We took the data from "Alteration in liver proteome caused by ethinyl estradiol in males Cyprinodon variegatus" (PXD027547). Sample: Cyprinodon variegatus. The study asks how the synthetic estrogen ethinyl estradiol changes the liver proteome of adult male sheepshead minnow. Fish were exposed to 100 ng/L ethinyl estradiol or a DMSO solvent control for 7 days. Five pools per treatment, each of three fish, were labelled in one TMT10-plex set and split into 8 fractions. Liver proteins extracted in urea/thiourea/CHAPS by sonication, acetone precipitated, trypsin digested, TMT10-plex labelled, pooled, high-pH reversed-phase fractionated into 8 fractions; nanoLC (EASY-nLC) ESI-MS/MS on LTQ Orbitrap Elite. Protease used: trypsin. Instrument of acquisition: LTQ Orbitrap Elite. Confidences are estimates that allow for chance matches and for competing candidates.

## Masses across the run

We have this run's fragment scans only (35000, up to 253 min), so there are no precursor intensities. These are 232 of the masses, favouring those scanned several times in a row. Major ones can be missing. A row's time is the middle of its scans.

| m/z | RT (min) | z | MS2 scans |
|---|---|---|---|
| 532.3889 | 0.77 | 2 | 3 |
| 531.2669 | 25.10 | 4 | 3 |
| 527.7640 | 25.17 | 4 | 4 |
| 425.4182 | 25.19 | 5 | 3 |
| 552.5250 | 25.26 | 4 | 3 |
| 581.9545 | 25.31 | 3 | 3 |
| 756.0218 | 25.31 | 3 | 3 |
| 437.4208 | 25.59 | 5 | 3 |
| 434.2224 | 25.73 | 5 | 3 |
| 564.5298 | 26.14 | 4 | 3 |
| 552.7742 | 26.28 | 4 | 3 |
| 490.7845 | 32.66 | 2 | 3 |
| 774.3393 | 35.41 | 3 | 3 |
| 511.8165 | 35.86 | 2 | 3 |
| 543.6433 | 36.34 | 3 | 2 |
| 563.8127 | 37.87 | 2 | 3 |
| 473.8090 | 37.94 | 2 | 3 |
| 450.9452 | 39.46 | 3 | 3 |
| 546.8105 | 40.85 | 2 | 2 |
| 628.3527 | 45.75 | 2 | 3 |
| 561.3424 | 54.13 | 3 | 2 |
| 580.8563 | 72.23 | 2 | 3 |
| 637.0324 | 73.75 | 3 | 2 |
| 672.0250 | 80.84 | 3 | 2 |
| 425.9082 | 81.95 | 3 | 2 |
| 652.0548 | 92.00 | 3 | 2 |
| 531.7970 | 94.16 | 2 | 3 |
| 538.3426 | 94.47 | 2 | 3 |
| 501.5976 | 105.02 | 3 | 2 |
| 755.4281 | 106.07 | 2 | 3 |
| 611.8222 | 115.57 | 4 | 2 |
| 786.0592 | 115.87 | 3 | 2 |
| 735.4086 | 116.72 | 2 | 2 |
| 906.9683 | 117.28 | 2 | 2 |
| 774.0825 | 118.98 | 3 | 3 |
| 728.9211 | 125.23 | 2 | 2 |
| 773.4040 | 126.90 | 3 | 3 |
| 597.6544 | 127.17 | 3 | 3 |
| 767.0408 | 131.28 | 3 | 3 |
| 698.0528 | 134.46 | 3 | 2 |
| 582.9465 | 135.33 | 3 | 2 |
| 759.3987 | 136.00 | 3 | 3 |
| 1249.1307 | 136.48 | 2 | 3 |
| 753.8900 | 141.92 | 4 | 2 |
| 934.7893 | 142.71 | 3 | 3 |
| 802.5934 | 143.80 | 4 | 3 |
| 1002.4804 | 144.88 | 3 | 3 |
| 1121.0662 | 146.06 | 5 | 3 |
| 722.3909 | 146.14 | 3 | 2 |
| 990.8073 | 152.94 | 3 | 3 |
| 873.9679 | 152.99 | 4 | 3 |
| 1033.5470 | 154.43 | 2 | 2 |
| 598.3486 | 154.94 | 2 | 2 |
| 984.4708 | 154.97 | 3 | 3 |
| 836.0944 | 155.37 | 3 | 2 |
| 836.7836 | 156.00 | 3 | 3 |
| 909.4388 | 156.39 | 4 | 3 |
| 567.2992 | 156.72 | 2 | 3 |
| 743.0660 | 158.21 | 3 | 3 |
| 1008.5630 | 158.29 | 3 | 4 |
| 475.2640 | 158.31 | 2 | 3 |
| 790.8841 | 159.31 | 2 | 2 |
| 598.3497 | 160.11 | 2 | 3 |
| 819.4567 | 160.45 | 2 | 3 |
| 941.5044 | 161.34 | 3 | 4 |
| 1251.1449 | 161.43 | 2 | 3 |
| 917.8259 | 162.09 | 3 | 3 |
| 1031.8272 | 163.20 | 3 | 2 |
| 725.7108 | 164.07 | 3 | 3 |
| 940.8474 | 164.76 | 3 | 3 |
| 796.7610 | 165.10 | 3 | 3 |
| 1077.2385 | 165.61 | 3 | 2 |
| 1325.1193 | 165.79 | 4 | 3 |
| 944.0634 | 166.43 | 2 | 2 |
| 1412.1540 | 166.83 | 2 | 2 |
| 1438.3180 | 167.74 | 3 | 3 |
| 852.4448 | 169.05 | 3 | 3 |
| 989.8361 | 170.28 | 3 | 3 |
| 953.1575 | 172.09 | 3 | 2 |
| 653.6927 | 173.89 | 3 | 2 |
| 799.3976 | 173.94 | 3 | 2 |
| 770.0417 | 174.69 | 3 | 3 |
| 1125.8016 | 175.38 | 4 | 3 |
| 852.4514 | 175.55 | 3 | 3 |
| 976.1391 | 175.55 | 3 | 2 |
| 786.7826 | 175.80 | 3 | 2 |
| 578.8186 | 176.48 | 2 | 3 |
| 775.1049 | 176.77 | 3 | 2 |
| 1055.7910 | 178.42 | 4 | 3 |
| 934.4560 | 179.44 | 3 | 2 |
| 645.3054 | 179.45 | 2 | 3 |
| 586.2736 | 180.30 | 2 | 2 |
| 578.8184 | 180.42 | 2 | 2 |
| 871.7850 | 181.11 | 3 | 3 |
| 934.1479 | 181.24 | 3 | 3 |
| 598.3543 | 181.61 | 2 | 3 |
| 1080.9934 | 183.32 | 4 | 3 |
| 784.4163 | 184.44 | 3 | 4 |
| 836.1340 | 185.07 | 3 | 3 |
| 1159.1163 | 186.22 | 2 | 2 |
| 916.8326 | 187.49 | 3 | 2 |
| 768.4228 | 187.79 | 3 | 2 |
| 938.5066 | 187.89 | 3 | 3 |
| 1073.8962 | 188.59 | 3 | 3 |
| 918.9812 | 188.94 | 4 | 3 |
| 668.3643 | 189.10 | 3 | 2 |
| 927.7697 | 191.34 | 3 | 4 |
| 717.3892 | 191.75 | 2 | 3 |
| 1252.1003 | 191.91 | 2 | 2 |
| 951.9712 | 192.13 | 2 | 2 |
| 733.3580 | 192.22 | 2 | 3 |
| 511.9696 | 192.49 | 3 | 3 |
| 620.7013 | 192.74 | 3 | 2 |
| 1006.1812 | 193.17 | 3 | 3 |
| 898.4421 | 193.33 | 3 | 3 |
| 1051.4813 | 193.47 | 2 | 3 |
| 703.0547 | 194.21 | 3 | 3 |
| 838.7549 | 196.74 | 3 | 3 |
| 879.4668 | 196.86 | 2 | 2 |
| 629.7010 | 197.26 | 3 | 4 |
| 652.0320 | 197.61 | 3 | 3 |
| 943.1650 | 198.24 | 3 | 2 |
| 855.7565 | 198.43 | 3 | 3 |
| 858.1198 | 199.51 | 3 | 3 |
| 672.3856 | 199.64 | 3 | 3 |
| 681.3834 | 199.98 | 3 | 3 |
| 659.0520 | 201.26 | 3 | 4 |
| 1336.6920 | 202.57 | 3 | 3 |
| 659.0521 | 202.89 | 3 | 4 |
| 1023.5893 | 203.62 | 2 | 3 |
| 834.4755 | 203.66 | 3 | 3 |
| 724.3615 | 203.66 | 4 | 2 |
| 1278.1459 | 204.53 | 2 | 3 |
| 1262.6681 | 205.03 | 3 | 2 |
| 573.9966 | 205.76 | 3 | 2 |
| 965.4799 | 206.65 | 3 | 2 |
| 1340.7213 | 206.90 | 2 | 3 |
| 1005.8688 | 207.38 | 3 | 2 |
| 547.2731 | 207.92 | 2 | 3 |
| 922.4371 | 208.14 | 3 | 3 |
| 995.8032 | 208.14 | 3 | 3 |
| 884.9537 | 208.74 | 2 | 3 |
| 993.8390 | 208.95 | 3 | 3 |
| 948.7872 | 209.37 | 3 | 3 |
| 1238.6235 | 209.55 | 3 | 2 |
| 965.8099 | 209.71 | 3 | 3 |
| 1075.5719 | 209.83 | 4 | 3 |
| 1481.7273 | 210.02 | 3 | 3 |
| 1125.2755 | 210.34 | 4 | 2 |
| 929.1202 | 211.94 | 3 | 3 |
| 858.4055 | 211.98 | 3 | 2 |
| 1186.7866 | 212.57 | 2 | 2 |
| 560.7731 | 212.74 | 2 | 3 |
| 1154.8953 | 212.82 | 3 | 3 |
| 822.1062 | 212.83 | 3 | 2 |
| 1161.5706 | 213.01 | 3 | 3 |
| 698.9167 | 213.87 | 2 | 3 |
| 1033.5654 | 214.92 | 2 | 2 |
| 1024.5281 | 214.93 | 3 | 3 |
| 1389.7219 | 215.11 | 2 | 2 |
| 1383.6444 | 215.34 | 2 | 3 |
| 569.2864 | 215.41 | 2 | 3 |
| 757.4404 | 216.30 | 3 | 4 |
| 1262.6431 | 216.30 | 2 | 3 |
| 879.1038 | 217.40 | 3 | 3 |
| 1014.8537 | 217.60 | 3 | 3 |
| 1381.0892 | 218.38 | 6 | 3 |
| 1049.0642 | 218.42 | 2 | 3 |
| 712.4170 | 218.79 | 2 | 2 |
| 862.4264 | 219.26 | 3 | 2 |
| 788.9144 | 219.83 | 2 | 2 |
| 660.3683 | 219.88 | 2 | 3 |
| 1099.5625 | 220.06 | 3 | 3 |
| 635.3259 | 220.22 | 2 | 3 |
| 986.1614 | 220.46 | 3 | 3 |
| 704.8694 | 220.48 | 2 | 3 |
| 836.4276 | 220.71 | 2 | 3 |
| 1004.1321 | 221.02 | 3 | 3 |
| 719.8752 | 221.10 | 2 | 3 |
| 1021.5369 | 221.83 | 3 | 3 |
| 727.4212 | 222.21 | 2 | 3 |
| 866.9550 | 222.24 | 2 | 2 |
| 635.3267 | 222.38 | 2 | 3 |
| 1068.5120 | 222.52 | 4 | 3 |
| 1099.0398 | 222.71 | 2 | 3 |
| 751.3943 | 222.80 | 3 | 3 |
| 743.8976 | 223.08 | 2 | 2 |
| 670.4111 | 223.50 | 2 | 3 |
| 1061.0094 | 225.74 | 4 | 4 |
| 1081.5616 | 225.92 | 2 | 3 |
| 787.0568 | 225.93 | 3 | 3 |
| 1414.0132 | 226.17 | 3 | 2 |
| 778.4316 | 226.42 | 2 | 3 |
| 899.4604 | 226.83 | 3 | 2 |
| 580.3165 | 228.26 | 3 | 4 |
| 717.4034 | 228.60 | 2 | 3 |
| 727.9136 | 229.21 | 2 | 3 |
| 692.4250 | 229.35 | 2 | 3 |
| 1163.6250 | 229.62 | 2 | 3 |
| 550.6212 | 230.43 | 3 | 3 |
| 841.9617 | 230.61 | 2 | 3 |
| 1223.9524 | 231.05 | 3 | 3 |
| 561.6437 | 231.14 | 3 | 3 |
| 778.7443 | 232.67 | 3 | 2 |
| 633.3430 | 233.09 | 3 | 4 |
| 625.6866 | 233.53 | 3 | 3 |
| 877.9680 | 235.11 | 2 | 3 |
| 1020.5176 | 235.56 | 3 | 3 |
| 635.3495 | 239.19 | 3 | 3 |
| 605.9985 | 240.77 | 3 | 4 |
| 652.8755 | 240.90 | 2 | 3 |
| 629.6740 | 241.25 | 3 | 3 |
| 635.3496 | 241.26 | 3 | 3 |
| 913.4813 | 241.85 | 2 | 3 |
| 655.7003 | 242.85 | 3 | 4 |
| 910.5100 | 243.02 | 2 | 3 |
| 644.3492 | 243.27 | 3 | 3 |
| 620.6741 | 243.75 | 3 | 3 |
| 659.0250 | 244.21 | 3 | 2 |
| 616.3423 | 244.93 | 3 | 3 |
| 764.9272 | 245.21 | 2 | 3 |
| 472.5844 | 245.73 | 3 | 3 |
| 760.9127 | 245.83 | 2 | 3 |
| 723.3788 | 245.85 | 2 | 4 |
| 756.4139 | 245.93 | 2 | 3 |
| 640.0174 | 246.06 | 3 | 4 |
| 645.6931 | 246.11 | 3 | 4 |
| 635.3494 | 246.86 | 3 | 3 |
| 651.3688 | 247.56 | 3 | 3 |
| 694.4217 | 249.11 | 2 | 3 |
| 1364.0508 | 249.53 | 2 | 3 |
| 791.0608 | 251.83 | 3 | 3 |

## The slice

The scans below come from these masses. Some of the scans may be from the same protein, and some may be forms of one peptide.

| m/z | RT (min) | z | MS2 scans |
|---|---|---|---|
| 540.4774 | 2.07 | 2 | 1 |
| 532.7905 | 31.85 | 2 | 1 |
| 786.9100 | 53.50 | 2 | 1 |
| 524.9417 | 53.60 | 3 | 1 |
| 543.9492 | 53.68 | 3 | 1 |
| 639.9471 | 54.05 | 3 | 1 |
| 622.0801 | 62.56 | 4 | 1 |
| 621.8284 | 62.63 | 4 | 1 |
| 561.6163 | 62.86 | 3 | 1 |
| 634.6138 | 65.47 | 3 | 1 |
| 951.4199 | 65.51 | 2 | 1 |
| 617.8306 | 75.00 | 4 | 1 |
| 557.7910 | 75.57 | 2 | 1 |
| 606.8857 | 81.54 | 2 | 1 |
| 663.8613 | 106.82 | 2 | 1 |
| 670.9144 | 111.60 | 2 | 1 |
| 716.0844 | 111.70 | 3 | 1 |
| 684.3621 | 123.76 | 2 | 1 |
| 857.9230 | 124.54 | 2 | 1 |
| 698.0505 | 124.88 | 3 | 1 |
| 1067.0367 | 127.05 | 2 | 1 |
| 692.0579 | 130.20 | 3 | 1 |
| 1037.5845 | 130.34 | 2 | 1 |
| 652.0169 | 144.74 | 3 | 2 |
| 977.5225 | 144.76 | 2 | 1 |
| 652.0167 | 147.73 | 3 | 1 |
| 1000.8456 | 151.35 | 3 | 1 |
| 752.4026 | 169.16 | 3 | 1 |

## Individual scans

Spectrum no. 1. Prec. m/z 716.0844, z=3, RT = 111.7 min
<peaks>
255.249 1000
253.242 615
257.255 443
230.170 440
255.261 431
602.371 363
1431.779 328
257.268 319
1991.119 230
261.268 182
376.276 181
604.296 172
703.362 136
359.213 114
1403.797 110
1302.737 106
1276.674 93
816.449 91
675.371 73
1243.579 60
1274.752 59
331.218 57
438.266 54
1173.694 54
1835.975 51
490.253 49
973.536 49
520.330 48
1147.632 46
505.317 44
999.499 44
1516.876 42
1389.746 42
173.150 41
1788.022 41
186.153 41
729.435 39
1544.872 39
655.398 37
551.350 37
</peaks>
Peak identities: 230.170 [whole tag]; 331.218 [a1]; 359.213 [b1]; 376.276 [y1]; 490.253 [b2]; 505.317 [y2]; 602.371 [y3]; 604.296 [b3]; 675.371 [a4]; 703.362 [b4]; 729.435 [internal IK[TMT6plex]EE]; 816.449 [b5]; 973.536 [y6]; 1173.694 [b6]; 1274.752 [a7]; 1302.737 [b7]; 1403.797 [a8]; 1431.779 [b8]; 1516.876 [a9]; 1544.872 [b9]; 1788.022 [y11]
Peptide call: [TMT6plex]-EMNVIK[TMT6plex]EEIPEK[TMT6plex]
ID confidence: almost certain

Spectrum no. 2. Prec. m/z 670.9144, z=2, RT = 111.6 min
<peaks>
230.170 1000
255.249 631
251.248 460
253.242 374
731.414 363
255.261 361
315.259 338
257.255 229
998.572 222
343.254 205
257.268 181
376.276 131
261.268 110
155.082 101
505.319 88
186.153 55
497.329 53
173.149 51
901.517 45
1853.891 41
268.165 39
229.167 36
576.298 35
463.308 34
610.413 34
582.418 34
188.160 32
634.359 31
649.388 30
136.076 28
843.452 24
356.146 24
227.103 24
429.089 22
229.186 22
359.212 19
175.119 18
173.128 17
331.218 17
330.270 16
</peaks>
Peak identities: 230.170 [whole tag]; 268.165 [internal PGL]; 315.259 [a1]; 343.254 [b1]; 356.146 [internal PEE]; 376.276 [y1]; 497.329 [b3]; 505.319 [y2]; 582.418 [a4]; 610.413 [b4]; 634.359 [y3]; 731.414 [y4]; 901.517 [y6]; 998.572 [y7]
Peptide call: [TMT6plex]-IPGLPEEK[TMT6plex]
ID confidence: almost certain

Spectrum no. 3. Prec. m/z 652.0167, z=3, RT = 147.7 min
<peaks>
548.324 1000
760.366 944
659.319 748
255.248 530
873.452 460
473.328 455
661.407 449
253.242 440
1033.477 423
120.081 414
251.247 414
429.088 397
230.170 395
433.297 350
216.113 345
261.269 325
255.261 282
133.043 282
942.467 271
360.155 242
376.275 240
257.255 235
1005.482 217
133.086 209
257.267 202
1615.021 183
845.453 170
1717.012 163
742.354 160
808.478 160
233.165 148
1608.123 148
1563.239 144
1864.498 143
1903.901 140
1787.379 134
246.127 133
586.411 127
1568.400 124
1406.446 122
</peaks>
Peak identities: 120.081 [Imm-F]; 133.043 [Imm-C(cam)]; 230.170 [whole tag]; 376.275 [y1]; 433.297 [y2]; 548.324 [y3]; 659.319 [b4]; 661.407 [y4]; 742.354 [b5-H2O]; 760.366 [b5]; 808.478 [y5]; 845.453 [a6]; 873.452 [b6]; 1005.482 [a7]; 1033.477 [b7]
Peptide call: [TMT6plex]-QEGDTLC[Carbamidomethyl]LFIN[Deamidated]GK[TMT6plex]
ID confidence: almost certain

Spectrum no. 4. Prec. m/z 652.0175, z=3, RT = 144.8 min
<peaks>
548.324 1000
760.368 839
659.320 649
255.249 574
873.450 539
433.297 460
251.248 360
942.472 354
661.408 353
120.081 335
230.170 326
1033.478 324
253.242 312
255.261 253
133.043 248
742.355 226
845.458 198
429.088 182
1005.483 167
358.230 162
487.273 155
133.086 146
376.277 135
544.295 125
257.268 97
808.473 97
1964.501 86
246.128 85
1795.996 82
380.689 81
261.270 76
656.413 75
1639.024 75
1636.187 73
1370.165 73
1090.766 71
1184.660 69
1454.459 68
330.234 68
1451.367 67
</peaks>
The same precursor as scan 3, but 3 min earlier. The peaks in common include scan 3's b5, b6, b7, y1, y2, y3, y4 and y5.
Peak identities: 120.081 [Imm-F]; 133.043 [Imm-C(cam)]; 230.170 [whole tag]; 330.234 [a1]; 358.230 [b1]; 376.277 [y1]; 433.297 [y2]; 487.273 [b2]; 544.295 [b3]; 548.324 [y3]; 659.320 [b4]; 661.408 [y4]; 742.355 [b5-H2O]; 760.368 [b5]; 808.473 [y5]; 845.458 [a6]; 873.450 [b6]; 1005.483 [a7]; 1033.478 [b7]
Peptide call: [TMT6plex]-QEGDTLC[Carbamidomethyl]LFIN[Deamidated]GK[TMT6plex]
ID confidence: almost certain

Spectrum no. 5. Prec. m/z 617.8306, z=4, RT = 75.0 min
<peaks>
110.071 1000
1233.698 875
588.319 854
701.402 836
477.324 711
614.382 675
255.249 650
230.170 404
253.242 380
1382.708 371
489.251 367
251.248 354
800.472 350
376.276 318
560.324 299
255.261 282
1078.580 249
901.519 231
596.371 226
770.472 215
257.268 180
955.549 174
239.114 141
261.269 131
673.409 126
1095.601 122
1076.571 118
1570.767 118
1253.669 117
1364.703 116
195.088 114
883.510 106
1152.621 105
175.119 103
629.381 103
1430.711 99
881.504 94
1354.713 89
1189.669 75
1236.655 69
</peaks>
Peak identities: 110.071 [Imm-H]; 195.088 [internal HG]; 230.170 [whole tag]; 239.114 [internal TH]; 376.276 [y1]; 477.324 [y2]; 489.251 [b3]; 560.324 [a4]; 588.319 [b4]; 596.371 [y3-H2O]; 614.382 [y3]; 673.409 [a5]; 701.402 [b5]; 770.472 [y5]; 800.472 [b6]; 881.504 [y6-NH3]; 883.510 [b7-H2O]; 901.519 [b7]; 955.549 [y7]; 1095.601 [b9]; 1152.621 [b10]; 1253.669 [b11]; 1354.713 [a12]; 1364.703 [b12-H2O]; 1382.708 [b12]; 1570.767 [b14]
Peptide call: [TMT6plex]-DGSVLVTHGGTEMGQGVHTK[TMT6plex]
ID confidence: almost certain

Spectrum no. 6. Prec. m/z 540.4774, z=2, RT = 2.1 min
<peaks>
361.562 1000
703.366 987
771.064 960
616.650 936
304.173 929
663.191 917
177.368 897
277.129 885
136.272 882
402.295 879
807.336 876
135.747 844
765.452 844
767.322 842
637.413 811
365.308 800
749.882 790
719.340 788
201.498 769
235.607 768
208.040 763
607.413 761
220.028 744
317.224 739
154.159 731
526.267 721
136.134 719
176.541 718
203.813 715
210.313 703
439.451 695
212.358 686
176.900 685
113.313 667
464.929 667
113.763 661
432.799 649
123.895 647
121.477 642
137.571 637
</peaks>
Peak identities: nothing assigned
Peptide call: no confident match

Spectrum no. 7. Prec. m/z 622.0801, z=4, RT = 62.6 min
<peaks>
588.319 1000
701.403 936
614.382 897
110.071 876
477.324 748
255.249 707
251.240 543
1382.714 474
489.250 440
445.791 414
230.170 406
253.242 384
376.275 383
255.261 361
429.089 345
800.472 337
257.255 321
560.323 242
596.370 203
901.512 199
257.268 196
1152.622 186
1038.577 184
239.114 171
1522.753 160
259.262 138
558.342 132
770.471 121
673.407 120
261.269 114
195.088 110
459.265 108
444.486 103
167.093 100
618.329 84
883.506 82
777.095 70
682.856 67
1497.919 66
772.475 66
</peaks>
Peak identities: 110.071 [Imm-H]; 167.093 [internal HG-CO]; 195.088 [internal HG]; 230.170 [whole tag]; 239.114 [internal TH]; 376.275 [y1]; 477.324 [y2]; 489.250 [b3]; 560.323 [a4]; 588.319 [b4]; 596.370 [y3-H2O]; 614.382 [y3]; 618.329 [b11-H2O^2]; 673.407 [a5]; 682.856 [b12-H2O^2]; 701.403 [b5]; 770.471 [y5]; 772.475 [a6]; 800.472 [b6]; 883.506 [b7-H2O]; 901.512 [b7]; 1038.577 [b8]; 1152.622 [b10]; 1382.714 [b12]
Peptide call: [TMT6plex]-DGSVLVTHGGTEM[Oxidation]GQGVHTK[TMT6plex] picked at isotope +1
ID confidence: almost certain

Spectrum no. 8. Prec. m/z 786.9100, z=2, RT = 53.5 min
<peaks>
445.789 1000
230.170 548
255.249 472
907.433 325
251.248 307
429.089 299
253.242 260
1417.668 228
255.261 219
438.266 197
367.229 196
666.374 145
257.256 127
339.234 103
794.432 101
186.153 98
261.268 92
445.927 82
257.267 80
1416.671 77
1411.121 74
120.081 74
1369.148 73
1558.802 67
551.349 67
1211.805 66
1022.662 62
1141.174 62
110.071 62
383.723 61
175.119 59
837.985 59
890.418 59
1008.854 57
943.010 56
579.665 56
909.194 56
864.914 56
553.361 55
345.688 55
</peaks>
Peak identities: 110.071 [Imm-H]; 120.081 [Imm-F]; 175.119 [y1]; 230.170 [whole tag]; 339.234 [a1]; 367.229 [b1]; 438.266 [b2]; 551.349 [b3]; 666.374 [b4]; 794.432 [b5]; 890.418 [y7-NH3]; 907.433 [y7]
Peptide call: [TMT6plex]-HAIDQFNQQSR
ID confidence: almost certain

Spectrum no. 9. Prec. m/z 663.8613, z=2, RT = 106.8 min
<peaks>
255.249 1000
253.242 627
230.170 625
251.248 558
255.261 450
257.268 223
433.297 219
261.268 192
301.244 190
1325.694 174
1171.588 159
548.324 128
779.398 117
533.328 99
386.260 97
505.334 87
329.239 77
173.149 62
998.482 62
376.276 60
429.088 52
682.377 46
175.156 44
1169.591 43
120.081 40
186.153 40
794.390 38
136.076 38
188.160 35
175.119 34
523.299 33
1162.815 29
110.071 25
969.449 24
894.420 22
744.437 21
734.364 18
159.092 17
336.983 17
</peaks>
Peak identities: 120.081 [Imm-F]; 230.170 [whole tag]; 301.244 [a1]; 329.239 [b1]; 376.276 [y1]; 386.260 [b2]; 433.297 [y2]; 505.334 [a3]; 533.328 [b3]; 548.324 [y3]; 779.398 [b5]; 794.390 [y5]; 894.420 [b6]; 998.482 [y7]
Peptide call: [TMT6plex]-VGFMN[Deamidated]DGK[TMT6plex]
ID confidence: almost certain

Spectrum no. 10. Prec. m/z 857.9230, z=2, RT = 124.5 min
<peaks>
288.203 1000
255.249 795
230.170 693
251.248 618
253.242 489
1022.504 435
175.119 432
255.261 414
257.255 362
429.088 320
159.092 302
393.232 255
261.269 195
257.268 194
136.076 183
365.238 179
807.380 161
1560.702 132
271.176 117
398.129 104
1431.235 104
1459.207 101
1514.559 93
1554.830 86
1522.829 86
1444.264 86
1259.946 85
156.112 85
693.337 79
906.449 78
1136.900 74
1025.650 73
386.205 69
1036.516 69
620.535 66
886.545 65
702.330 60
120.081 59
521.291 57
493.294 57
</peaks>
Peak identities: 136.076 [Imm-Y]; 159.092 [Imm-W]; 175.119 [y1]; 230.170 [whole tag]; 271.176 [y2-NH3]; 288.203 [y2]; 365.238 [a1]; 386.205 [y3-NH3]; 393.232 [b1]; 493.294 [a2]; 521.291 [b2]; 693.337 [b4]; 807.380 [b6]; 906.449 [b7]; 1022.504 [y9]
Peptide call: [TMT6plex]-YQGDGGVYGWDLR
ID confidence: almost certain

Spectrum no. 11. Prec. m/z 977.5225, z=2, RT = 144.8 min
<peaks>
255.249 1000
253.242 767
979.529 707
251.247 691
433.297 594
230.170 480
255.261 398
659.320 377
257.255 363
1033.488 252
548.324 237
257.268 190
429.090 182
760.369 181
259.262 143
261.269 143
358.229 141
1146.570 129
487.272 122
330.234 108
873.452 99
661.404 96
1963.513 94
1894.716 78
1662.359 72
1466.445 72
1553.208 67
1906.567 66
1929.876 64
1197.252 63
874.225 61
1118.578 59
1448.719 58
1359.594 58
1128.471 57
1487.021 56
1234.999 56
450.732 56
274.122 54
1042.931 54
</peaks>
The same neutral mass as scan 4, at another charge and at about the same time. Shared peaks include scan 4's b2, b4, b5, b6, b7, y2, y3 and y4.
Peak identities: 230.170 [whole tag]; 330.234 [a1]; 358.229 [b1]; 433.297 [y2]; 487.272 [b2]; 548.324 [y3]; 659.320 [b4]; 661.404 [y4]; 760.369 [b5]; 873.452 [b6]; 1033.488 [b7]; 1118.578 [a8]; 1146.570 [b8]
Peptide call: [TMT6plex]-QEGDTLC[Carbamidomethyl]LFIN[Deamidated]GK[TMT6plex]
ID confidence: highly likely

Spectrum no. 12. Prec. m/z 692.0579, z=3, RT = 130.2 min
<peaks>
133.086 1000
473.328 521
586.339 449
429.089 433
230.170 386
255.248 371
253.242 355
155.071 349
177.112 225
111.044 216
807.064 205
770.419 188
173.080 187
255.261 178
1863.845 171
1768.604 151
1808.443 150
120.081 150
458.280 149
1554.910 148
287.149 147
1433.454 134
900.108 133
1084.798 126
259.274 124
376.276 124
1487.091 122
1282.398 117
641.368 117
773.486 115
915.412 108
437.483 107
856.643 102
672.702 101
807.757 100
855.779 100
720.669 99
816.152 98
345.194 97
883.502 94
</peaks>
Peak identities: 120.081 [Imm-F]; 230.170 [whole tag]; 345.194 [b1]; 376.276 [y1]; 458.280 [b2]; 473.328 [y2]; 586.339 [b3]; 770.419 [b5]; 883.502 [b6]
Peptide call: [TMT6plex]-DIQPSLQEFQSVPK[TMT6plex]
ID confidence: almost certain

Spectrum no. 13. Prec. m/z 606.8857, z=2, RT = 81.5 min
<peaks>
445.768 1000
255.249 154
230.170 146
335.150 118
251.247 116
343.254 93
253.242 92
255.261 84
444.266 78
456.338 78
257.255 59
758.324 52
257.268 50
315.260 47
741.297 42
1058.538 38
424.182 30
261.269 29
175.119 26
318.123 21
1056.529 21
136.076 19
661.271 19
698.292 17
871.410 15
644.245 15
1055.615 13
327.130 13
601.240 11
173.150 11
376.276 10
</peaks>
Peak identities: nothing assigned
Peptide call: not identified

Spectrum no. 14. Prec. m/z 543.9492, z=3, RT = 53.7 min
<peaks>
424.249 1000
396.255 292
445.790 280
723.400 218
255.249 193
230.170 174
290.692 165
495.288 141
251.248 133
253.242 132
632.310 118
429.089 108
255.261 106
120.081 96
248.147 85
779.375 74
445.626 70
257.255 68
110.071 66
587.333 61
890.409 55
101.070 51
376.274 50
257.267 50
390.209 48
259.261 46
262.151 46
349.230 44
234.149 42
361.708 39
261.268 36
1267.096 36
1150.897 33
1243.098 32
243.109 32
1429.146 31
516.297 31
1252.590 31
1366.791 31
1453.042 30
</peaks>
Relative to scan 8, this peptide measures about 57.02 Da heavier. Moved by the same mass: that scan's b1 to 424.249, b2 to 495.288, b4 to 723.400.
Peak identities: 101.070 [Imm-Q]; 110.071 [Imm-H]; 120.081 [Imm-F]; 230.170 [whole tag]; 243.109 [internal NQ]; 248.147 [b2^2]; 262.151 [y2]; 390.209 [y3]; 396.255 [a1]; 424.249 [b1]; 495.288 [b2]; 632.310 [y5]; 723.400 [b4]; 779.375 [y6]; 890.409 [y7-NH3]
Peptide call: [TMT6plex]-H[Carbamidomethyl]AIDQFNQQSR
ID confidence: highly likely

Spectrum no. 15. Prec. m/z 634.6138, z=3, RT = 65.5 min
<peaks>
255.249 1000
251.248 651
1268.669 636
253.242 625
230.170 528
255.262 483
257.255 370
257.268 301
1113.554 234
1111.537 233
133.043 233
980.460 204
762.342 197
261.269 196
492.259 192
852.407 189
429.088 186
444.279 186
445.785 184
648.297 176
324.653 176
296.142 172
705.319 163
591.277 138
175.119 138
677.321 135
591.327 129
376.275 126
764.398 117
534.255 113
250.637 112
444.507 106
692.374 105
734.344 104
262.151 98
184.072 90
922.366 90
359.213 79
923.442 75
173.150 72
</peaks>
Peak identities: 133.043 [Imm-C(cam)]; 175.119 [y1]; 230.170 [whole tag]; 262.151 [y2]; 492.259 [y4]; 534.255 [b3]; 591.277 [b4]; 591.327 [y5]; 648.297 [b5]; 677.321 [a6]; 692.374 [y6]; 705.319 [b6]; 734.344 [a7]; 762.342 [b7]; 852.407 [y7]; 922.366 [b8]; 923.442 [y8]; 980.460 [y9]
Peptide call: [TMT6plex]-SGC[Carbamidomethyl]GGGGC[Carbamidomethyl]GAC[Carbamidomethyl]TVMVSR
ID confidence: almost certain

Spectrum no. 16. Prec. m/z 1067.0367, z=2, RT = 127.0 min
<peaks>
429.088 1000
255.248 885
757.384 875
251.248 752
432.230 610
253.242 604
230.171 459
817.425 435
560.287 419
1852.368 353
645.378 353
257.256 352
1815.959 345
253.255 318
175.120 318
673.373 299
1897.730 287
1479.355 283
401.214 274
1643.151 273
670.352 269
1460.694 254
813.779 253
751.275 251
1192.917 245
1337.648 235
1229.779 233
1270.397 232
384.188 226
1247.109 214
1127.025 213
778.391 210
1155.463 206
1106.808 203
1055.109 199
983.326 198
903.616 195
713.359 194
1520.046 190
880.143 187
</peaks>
Peak identities: 175.120 [y1]; 230.171 [whole tag]; 384.188 [y3-NH3]; 401.214 [y3]; 432.230 [b2]; 560.287 [b4]; 645.378 [a5]; 670.352 [y6]; 673.373 [b5]; 757.384 [y7]; 778.391 [y15-H2O^2]; 817.425 [b7]; 1460.694 [y14]
Peptide call: [TMT6plex]-SDAGLSGPFSLDSPATPER
ID confidence: highly likely

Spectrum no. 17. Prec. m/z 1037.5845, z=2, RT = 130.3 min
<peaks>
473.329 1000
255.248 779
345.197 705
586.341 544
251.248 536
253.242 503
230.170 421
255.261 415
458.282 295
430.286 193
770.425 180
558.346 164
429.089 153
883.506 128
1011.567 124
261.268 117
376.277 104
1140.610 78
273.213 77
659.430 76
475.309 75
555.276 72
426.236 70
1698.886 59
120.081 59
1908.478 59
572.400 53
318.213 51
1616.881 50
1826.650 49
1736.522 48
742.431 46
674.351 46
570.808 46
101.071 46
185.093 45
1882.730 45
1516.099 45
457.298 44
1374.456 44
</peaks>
The same neutral mass as scan 12, in a different charge state and at about the same time. Recurring here: that scan's b1, b2, b3, b5, b6, y1 and y2.
Peak identities: 101.071 [Imm-Q]; 120.081 [Imm-F]; 185.093 [internal PS]; 230.170 [whole tag]; 345.197 [b1]; 376.277 [y1]; 426.236 [internal IQPS]; 430.286 [a2]; 458.282 [b2]; 473.329 [y2]; 555.276 [internal PSLQE]; 558.346 [a3]; 572.400 [y3]; 586.341 [b3]; 659.430 [y4]; 742.431 [a5]; 770.425 [b5]; 883.506 [b6]; 1011.567 [b7]; 1140.610 [b8]; 1616.881 [y12]; 1698.886 [b13]
Peptide call: [TMT6plex]-DIQPSLQEFQSVPK[TMT6plex]
ID confidence: almost certain

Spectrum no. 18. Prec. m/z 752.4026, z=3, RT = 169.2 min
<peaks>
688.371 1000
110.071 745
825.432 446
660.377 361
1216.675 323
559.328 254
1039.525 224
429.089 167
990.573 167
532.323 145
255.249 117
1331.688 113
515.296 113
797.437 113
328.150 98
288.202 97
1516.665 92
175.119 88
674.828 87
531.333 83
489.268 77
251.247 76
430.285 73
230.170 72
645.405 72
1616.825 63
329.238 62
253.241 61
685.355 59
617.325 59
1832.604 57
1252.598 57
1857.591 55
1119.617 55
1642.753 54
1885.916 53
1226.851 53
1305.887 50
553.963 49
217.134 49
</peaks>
Peak identities: 110.071 [Imm-H]; 175.119 [y1]; 230.170 [whole tag]; 288.202 [y2]; 328.150 [internal PET]; 329.238 [b1]; 430.285 [b2]; 515.296 [y4-NH3]; 531.333 [a3]; 532.323 [y4]; 559.328 [b3]; 645.405 [y5]; 660.377 [a4]; 674.828 [b10-H2O^2]; 685.355 [internal PETMLL]; 688.371 [b4]; 797.437 [a5]; 825.432 [b5]; 990.573 [y8]; 1039.525 [b7]; 1119.617 [y9]; 1216.675 [y10]
Peptide call: [TMT6plex]-VTEEHVDPETMLLPFLR
ID confidence: almost certain

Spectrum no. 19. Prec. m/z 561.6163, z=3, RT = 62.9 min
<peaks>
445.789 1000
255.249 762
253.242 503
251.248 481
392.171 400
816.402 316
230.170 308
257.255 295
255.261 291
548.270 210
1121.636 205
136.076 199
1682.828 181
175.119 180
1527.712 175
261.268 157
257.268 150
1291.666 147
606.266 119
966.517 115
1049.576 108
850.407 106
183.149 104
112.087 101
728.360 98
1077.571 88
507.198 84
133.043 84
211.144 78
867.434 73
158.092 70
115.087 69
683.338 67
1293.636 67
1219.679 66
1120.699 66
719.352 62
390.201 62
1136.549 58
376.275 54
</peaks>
Peak identities: 112.087 [Imm-R-NH3]; 133.043 [Imm-C(cam)]; 136.076 [Imm-Y]; 158.092 [y1-NH3]; 175.119 [y1]; 230.170 [whole tag]; 390.201 [b1]; 392.171 [y3]; 507.198 [y4]; 548.270 [b3]; 606.266 [y5]; 719.352 [y6]; 816.402 [y7]; 850.407 [b5-NH3]; 867.434 [b5]; 1049.576 [a7]; 1077.571 [b7]; 1291.666 [b9]; 1293.636 [y11]; 1682.828 [parent]
Peptide call: [TMT6plex]-C[Carbamidomethyl]TGYRPIVDGC[Carbamidomethyl]R
ID confidence: almost certain

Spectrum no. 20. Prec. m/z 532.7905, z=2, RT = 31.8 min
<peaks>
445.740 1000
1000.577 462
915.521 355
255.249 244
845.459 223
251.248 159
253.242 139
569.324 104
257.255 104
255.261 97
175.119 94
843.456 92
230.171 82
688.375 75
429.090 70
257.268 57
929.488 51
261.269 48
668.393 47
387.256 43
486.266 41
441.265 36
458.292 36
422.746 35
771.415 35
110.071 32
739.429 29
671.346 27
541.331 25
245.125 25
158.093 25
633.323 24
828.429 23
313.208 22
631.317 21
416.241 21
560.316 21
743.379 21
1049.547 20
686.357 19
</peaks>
Peak identities: 158.093 [y1-NH3]; 175.119 [y1]; 230.171 [whole tag]; 245.125 [y2-NH3]; 441.265 [b2-CH4SO]; 560.316 [y5]; 569.324 [b3-CH4SO]; 633.323 [b3]; 668.393 [b4-CH4SO]; 671.346 [y6-NH3]; 688.375 [y6]; 739.429 [b5-CH4SO]
Peptide call: [TMT6plex]-M[Oxidation]QQVASR
ID confidence: highly likely

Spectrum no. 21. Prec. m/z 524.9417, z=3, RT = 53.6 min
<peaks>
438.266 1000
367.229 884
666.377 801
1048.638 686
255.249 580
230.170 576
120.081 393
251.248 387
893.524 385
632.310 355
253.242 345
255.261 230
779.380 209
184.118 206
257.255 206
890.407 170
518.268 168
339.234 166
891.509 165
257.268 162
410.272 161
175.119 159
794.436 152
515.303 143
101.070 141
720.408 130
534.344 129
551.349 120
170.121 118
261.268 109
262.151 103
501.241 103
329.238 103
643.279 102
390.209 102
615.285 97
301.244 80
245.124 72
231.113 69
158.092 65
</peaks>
The same neutral mass as scan 8, in a different charge state and at about the same time. Recurring here: that scan's b1, b2, b3, b4, b5 and y1.
Peak identities: 101.070 [Imm-Q]; 120.081 [Imm-F]; 158.092 [y1-NH3]; 175.119 [y1]; 184.118 [b1^2]; 230.170 [whole tag]; 245.124 [y2-NH3]; 262.151 [y2]; 339.234 [a1]; 367.229 [b1]; 390.209 [y3]; 410.272 [a2]; 438.266 [b2]; 501.241 [y4-NH3]; 518.268 [y4]; 551.349 [b3]; 615.285 [y5-NH3]; 632.310 [y5]; 666.377 [b4]; 779.380 [y6]; 794.436 [b5]; 890.407 [y7-NH3]
Peptide call: [TMT6plex]-HAIDQFNQQSR
ID confidence: almost certain

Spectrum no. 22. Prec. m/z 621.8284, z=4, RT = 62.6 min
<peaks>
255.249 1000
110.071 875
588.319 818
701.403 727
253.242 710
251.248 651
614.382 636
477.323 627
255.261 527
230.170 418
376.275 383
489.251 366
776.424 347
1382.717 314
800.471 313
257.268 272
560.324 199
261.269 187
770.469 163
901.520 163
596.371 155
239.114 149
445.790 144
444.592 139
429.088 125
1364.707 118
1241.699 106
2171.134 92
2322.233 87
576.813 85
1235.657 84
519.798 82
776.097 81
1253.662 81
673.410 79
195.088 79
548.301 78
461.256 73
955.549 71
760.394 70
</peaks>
Compared with scan 5, this peptide measures about 15.99 Da heavier. Shared peaks include scan 5's b7, b11, b12, y1, y2, y3, y5 and y7.
Peak identities: 110.071 [Imm-H]; 195.088 [internal HG]; 230.170 [whole tag]; 239.114 [internal TH]; 376.275 [y1]; 461.256 [a3]; 477.323 [y2]; 489.251 [b3]; 519.798 [b8^2]; 548.301 [b9^2]; 560.324 [a4]; 576.813 [b10^2]; 588.319 [b4]; 596.371 [y3-H2O]; 614.382 [y3]; 673.410 [a5]; 701.403 [b5]; 770.469 [y5]; 800.471 [b6]; 901.520 [b7]; 955.549 [y7]; 1235.657 [b11-H2O]; 1253.662 [b11]; 1364.707 [b12-H2O]; 1382.717 [b12]
Peptide call: [TMT6plex]-DGSVLVTHGGTEM[Oxidation]GQGVHTK[TMT6plex]
ID confidence: almost certain

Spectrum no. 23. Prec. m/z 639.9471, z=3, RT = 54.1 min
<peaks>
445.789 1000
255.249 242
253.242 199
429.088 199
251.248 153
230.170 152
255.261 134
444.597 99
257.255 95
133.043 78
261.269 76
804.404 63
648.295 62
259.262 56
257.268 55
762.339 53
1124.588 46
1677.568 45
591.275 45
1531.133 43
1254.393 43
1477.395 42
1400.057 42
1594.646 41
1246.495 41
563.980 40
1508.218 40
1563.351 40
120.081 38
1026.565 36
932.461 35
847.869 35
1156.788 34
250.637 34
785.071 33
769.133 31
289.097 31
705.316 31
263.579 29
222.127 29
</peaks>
Relative to scan 15, this peptide measures about 16.00 Da heavier. Shared peaks include scan 15's b4, b5, b6 and b7.
Peak identities: 133.043 [Imm-C(cam)]; 230.170 [whole tag]; 591.275 [b4]; 648.295 [b5]; 705.316 [b6]; 762.339 [b7]; 804.404 [y7-CH4SO]; 932.461 [y9-CH4SO]
Peptide call: [TMT6plex]-SGC[Carbamidomethyl]GGGGC[Carbamidomethyl]GAC[Carbamidomethyl]TVM[Oxidation]VSR
ID confidence: highly likely

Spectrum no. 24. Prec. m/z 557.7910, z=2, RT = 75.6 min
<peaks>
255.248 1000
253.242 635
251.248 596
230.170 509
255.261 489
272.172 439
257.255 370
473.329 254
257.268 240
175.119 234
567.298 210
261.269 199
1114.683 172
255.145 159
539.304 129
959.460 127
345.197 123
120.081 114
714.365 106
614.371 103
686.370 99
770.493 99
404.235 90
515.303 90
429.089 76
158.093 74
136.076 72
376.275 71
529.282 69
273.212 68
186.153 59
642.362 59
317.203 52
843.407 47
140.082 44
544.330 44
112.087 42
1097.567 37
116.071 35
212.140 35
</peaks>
Peak identities: 112.087 [Imm-R-NH3]; 120.081 [Imm-F]; 136.076 [Imm-Y]; 158.093 [y1-NH3]; 175.119 [y1]; 230.170 [whole tag]; 255.145 [y2-NH3]; 272.172 [y2]; 317.203 [b1]; 404.235 [b2]; 539.304 [a3]; 567.298 [b3]; 686.370 [a4]; 714.365 [b4]; 843.407 [b5]
Peptide call: [TMT6plex]-SSYFEPR
ID confidence: almost certain

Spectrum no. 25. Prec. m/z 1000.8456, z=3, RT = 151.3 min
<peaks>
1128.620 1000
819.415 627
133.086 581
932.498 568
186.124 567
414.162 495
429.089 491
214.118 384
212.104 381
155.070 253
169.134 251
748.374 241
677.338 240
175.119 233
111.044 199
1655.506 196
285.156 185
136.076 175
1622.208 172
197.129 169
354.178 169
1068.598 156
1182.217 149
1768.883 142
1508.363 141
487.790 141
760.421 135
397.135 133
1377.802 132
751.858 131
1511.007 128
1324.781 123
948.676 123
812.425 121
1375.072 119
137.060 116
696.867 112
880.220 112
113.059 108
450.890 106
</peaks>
Peak identities: 136.076 [Imm-Y]; 169.134 [internal PV-CO]; 175.119 [y1]; 186.124 [a2]; 197.129 [internal PV]; 212.104 [internal PN]; 214.118 [b2]; 285.156 [b3]; 354.178 [b4-H2O]; 414.162 [internal PNSD]; 677.338 [y6]; 748.374 [y7]; 812.425 [b9]; 819.415 [y8]; 932.498 [y9]; 1128.620 [y11]; 1768.883 [y17]
Peptide call: NVASLGGNVVSAYPNSDLNPVLAAGSC[Carbamidomethyl]VVR
ID confidence: highly likely

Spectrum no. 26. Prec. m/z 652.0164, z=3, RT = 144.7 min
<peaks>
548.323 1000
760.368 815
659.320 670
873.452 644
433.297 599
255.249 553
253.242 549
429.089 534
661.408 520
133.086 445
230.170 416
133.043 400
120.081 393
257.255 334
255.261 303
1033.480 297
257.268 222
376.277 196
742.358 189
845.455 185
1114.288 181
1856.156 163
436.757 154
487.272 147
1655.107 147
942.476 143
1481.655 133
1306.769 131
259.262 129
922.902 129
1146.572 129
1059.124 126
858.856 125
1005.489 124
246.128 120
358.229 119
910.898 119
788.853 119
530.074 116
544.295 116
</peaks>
Same precursor as scan 3, but 3 min earlier. Recurring here: that scan's b4, b5, b6, b7, y1, y2, y3 and y4.
Peak identities: 120.081 [Imm-F]; 133.043 [Imm-C(cam)]; 230.170 [whole tag]; 358.229 [b1]; 376.277 [y1]; 433.297 [y2]; 487.272 [b2]; 544.295 [b3]; 548.323 [y3]; 659.320 [b4]; 661.408 [y4]; 742.358 [b5-H2O]; 760.368 [b5]; 845.455 [a6]; 873.452 [b6]; 1005.489 [a7]; 1033.480 [b7]; 1146.572 [b8]
Peptide call: [TMT6plex]-QEGDTLC[Carbamidomethyl]LFIN[Deamidated]GK[TMT6plex]
ID confidence: highly likely

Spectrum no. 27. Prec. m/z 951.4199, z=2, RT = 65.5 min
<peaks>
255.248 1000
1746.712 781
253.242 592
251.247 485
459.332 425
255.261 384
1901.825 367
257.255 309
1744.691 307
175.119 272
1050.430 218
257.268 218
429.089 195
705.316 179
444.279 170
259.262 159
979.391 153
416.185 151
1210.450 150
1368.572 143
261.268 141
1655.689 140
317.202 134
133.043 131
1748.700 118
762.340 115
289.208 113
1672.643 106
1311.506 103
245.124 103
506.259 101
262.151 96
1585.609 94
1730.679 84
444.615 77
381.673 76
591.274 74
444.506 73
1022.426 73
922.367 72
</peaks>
The same neutral mass as scan 15, in a different charge state and at about the same time. Recurring here: scan 15's b4, b6, b7, b8, y1 and y2.
Peak identities: 133.043 [Imm-C(cam)]; 175.119 [y1]; 245.124 [y2-NH3]; 262.151 [y2]; 289.208 [a1]; 317.202 [b1]; 506.259 [a3]; 591.274 [b4]; 705.316 [b6]; 762.340 [b7]; 922.367 [b8]; 979.391 [b9]; 1022.426 [a10]; 1050.430 [b10]; 1210.450 [b11]; 1311.506 [b12]; 1368.572 [y14]; 1901.825 [parent]
Peptide call: [TMT6plex]-SGC[Carbamidomethyl]GGGGC[Carbamidomethyl]GAC[Carbamidomethyl]TVMVSR
ID confidence: almost certain

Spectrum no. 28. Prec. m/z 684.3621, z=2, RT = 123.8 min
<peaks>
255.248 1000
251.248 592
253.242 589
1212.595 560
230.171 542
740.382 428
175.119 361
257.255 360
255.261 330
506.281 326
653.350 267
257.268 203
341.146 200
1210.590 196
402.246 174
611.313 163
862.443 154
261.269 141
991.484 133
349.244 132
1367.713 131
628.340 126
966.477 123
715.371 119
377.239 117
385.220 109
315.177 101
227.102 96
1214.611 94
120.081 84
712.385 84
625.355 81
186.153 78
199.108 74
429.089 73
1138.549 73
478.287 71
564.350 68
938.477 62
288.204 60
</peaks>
Peak identities: 120.081 [Imm-F]; 175.119 [y1]; 230.171 [whole tag]; 288.204 [y2]; 341.146 [internal PEN]; 349.244 [a1]; 377.239 [b1]; 385.220 [y3-NH3]; 402.246 [y3]; 478.287 [a2]; 506.281 [b2]; 611.313 [y5-NH3]; 625.355 [a3]; 628.340 [y5]; 653.350 [b3]; 712.385 [a4]; 715.371 [y6]; 740.382 [b4]; 862.443 [y7]; 938.477 [a6]; 966.477 [b6]; 991.484 [y8]; 1367.713 [parent]
Peptide call: [TMT6plex]-FEFSPENLR
ID confidence: almost certain

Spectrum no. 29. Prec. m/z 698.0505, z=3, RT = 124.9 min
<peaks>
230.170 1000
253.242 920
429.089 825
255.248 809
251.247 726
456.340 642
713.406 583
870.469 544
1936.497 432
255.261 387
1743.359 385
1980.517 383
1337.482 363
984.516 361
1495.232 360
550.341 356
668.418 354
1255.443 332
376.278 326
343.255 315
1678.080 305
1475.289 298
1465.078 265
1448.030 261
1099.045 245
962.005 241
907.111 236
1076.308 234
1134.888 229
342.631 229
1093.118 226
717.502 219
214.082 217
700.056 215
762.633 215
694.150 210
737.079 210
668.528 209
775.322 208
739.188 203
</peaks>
Peak identities: 230.170 [whole tag]; 343.255 [b1]; 376.278 [y1]; 456.340 [b2]; 550.341 [y3]; 668.418 [b4]; 713.406 [y4]; 870.469 [b6]; 984.516 [b7]
Peptide call: [TMT6plex]-LLPDSDNPNAIYSSK[TMT6plex]
ID confidence: almost certain

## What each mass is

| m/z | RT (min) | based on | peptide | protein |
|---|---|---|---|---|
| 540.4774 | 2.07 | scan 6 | no label | - |
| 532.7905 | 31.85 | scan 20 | [TMT6plex]-M[Oxidation]QQVASR | Aldehyde oxidase 6 (A0A3Q2DJQ9) |
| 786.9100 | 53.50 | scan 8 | [TMT6plex]-HAIDQFNQQSR | Aldehyde oxidase 6 (A0A3Q2DJQ9) |
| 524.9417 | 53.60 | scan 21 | [TMT6plex]-HAIDQFNQQSR | Aldehyde oxidase 6 (A0A3Q2DJQ9) |
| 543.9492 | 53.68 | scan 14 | [TMT6plex]-H[Carbamidomethyl]AIDQFNQQSR | Aldehyde oxidase 6 (A0A3Q2DJQ9) |
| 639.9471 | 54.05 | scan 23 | [TMT6plex]-SGC[Carbamidomethyl]GGGGC[Carbamidomethyl]GAC[Carbamidomethyl]TVM[Oxidation]VSR | Aldehyde oxidase 6 (A0A3Q2DJQ9) |
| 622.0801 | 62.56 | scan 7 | [TMT6plex]-DGSVLVTHGGTEM[Oxidation]GQGVHTK[TMT6plex] picked at isotope +1 | Aldehyde oxidase 6 (A0A3Q2DJQ9) |
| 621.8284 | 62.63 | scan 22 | [TMT6plex]-DGSVLVTHGGTEM[Oxidation]GQGVHTK[TMT6plex] | Aldehyde oxidase 6 (A0A3Q2DJQ9) |
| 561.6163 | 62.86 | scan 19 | [TMT6plex]-C[Carbamidomethyl]TGYRPIVDGC[Carbamidomethyl]R | Aldehyde oxidase 6 (A0A3Q2DJQ9) |
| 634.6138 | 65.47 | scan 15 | [TMT6plex]-SGC[Carbamidomethyl]GGGGC[Carbamidomethyl]GAC[Carbamidomethyl]TVMVSR | Aldehyde oxidase 6 (A0A3Q2DJQ9) |
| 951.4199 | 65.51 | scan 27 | [TMT6plex]-SGC[Carbamidomethyl]GGGGC[Carbamidomethyl]GAC[Carbamidomethyl]TVMVSR | Aldehyde oxidase 6 (A0A3Q2DJQ9) |
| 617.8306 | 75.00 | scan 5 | [TMT6plex]-DGSVLVTHGGTEMGQGVHTK[TMT6plex] | Aldehyde oxidase 6 (A0A3Q2DJQ9) |
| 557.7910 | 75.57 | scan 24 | [TMT6plex]-SSYFEPR | Aldehyde oxidase 6 (A0A3Q2DJQ9) |
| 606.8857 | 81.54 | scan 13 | no label | - |
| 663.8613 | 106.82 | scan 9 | [TMT6plex]-VGFMN[Deamidated]DGK[TMT6plex] | Aldehyde oxidase 6 (A0A3Q2DJQ9) |
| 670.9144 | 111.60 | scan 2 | [TMT6plex]-IPGLPEEK[TMT6plex] | Aldehyde oxidase 6 (A0A3Q2DJQ9) |
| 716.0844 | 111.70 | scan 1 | [TMT6plex]-EMNVIK[TMT6plex]EEIPEK[TMT6plex] | Aldehyde oxidase 6 (A0A3Q2DJQ9) |
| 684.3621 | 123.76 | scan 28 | [TMT6plex]-FEFSPENLR | Aldehyde oxidase 6 (A0A3Q2DJQ9) |
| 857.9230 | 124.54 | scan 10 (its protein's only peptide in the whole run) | [TMT6plex]-YQGDGGVYGWDLR | Dolichol-phosphate mannosyltransferase subunit 1 (A0A3Q2E0M9) (rests on one peptide) |
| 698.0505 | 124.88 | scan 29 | [TMT6plex]-LLPDSDNPNAIYSSK[TMT6plex] | Aldehyde oxidase 6 (A0A3Q2DJQ9) |
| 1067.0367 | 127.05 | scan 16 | [TMT6plex]-SDAGLSGPFSLDSPATPER | Aldehyde oxidase 6 (A0A3Q2DJQ9) |
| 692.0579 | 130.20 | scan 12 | [TMT6plex]-DIQPSLQEFQSVPK[TMT6plex] | Aldehyde oxidase 6 (A0A3Q2DJQ9) |
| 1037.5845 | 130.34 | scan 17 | [TMT6plex]-DIQPSLQEFQSVPK[TMT6plex] | Aldehyde oxidase 6 (A0A3Q2DJQ9) |
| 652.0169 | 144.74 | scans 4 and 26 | [TMT6plex]-QEGDTLC[Carbamidomethyl]LFIN[Deamidated]GK[TMT6plex] | Aldehyde oxidase 6 (A0A3Q2DJQ9) |
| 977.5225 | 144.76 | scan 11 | [TMT6plex]-QEGDTLC[Carbamidomethyl]LFIN[Deamidated]GK[TMT6plex] | Aldehyde oxidase 6 (A0A3Q2DJQ9) |
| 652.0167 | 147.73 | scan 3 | [TMT6plex]-QEGDTLC[Carbamidomethyl]LFIN[Deamidated]GK[TMT6plex] | Aldehyde oxidase 6 (A0A3Q2DJQ9) |
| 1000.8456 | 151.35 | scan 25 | NVASLGGNVVSAYPNSDLNPVLAAGSC[Carbamidomethyl]VVR | Aldehyde oxidase 6 (A0A3Q2DJQ9) |
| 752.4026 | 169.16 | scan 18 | [TMT6plex]-VTEEHVDPETMLLPFLR | Aldehyde oxidase 6 (A0A3Q2DJQ9) |

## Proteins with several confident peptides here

- Scans 1, 2, 3, 4, 5, 7, 8, 9, 11, 12, 14, 15, 16, 17, 18, 19, 20, 21, 22, 23, 24, 25, 26, 27, 28 and 29: 16 peptides of Aldehyde oxidase 6 (A0A3Q2DJQ9). These scans cover residues 5-17, 19-35, 45-61, 154-165, 322-329, 350-379, 535-546, 553-566, 708-714, 851-858, 960-968, 985-995, 1029-1055, 1246-1260 and 1286-1304 of its 1332 residues.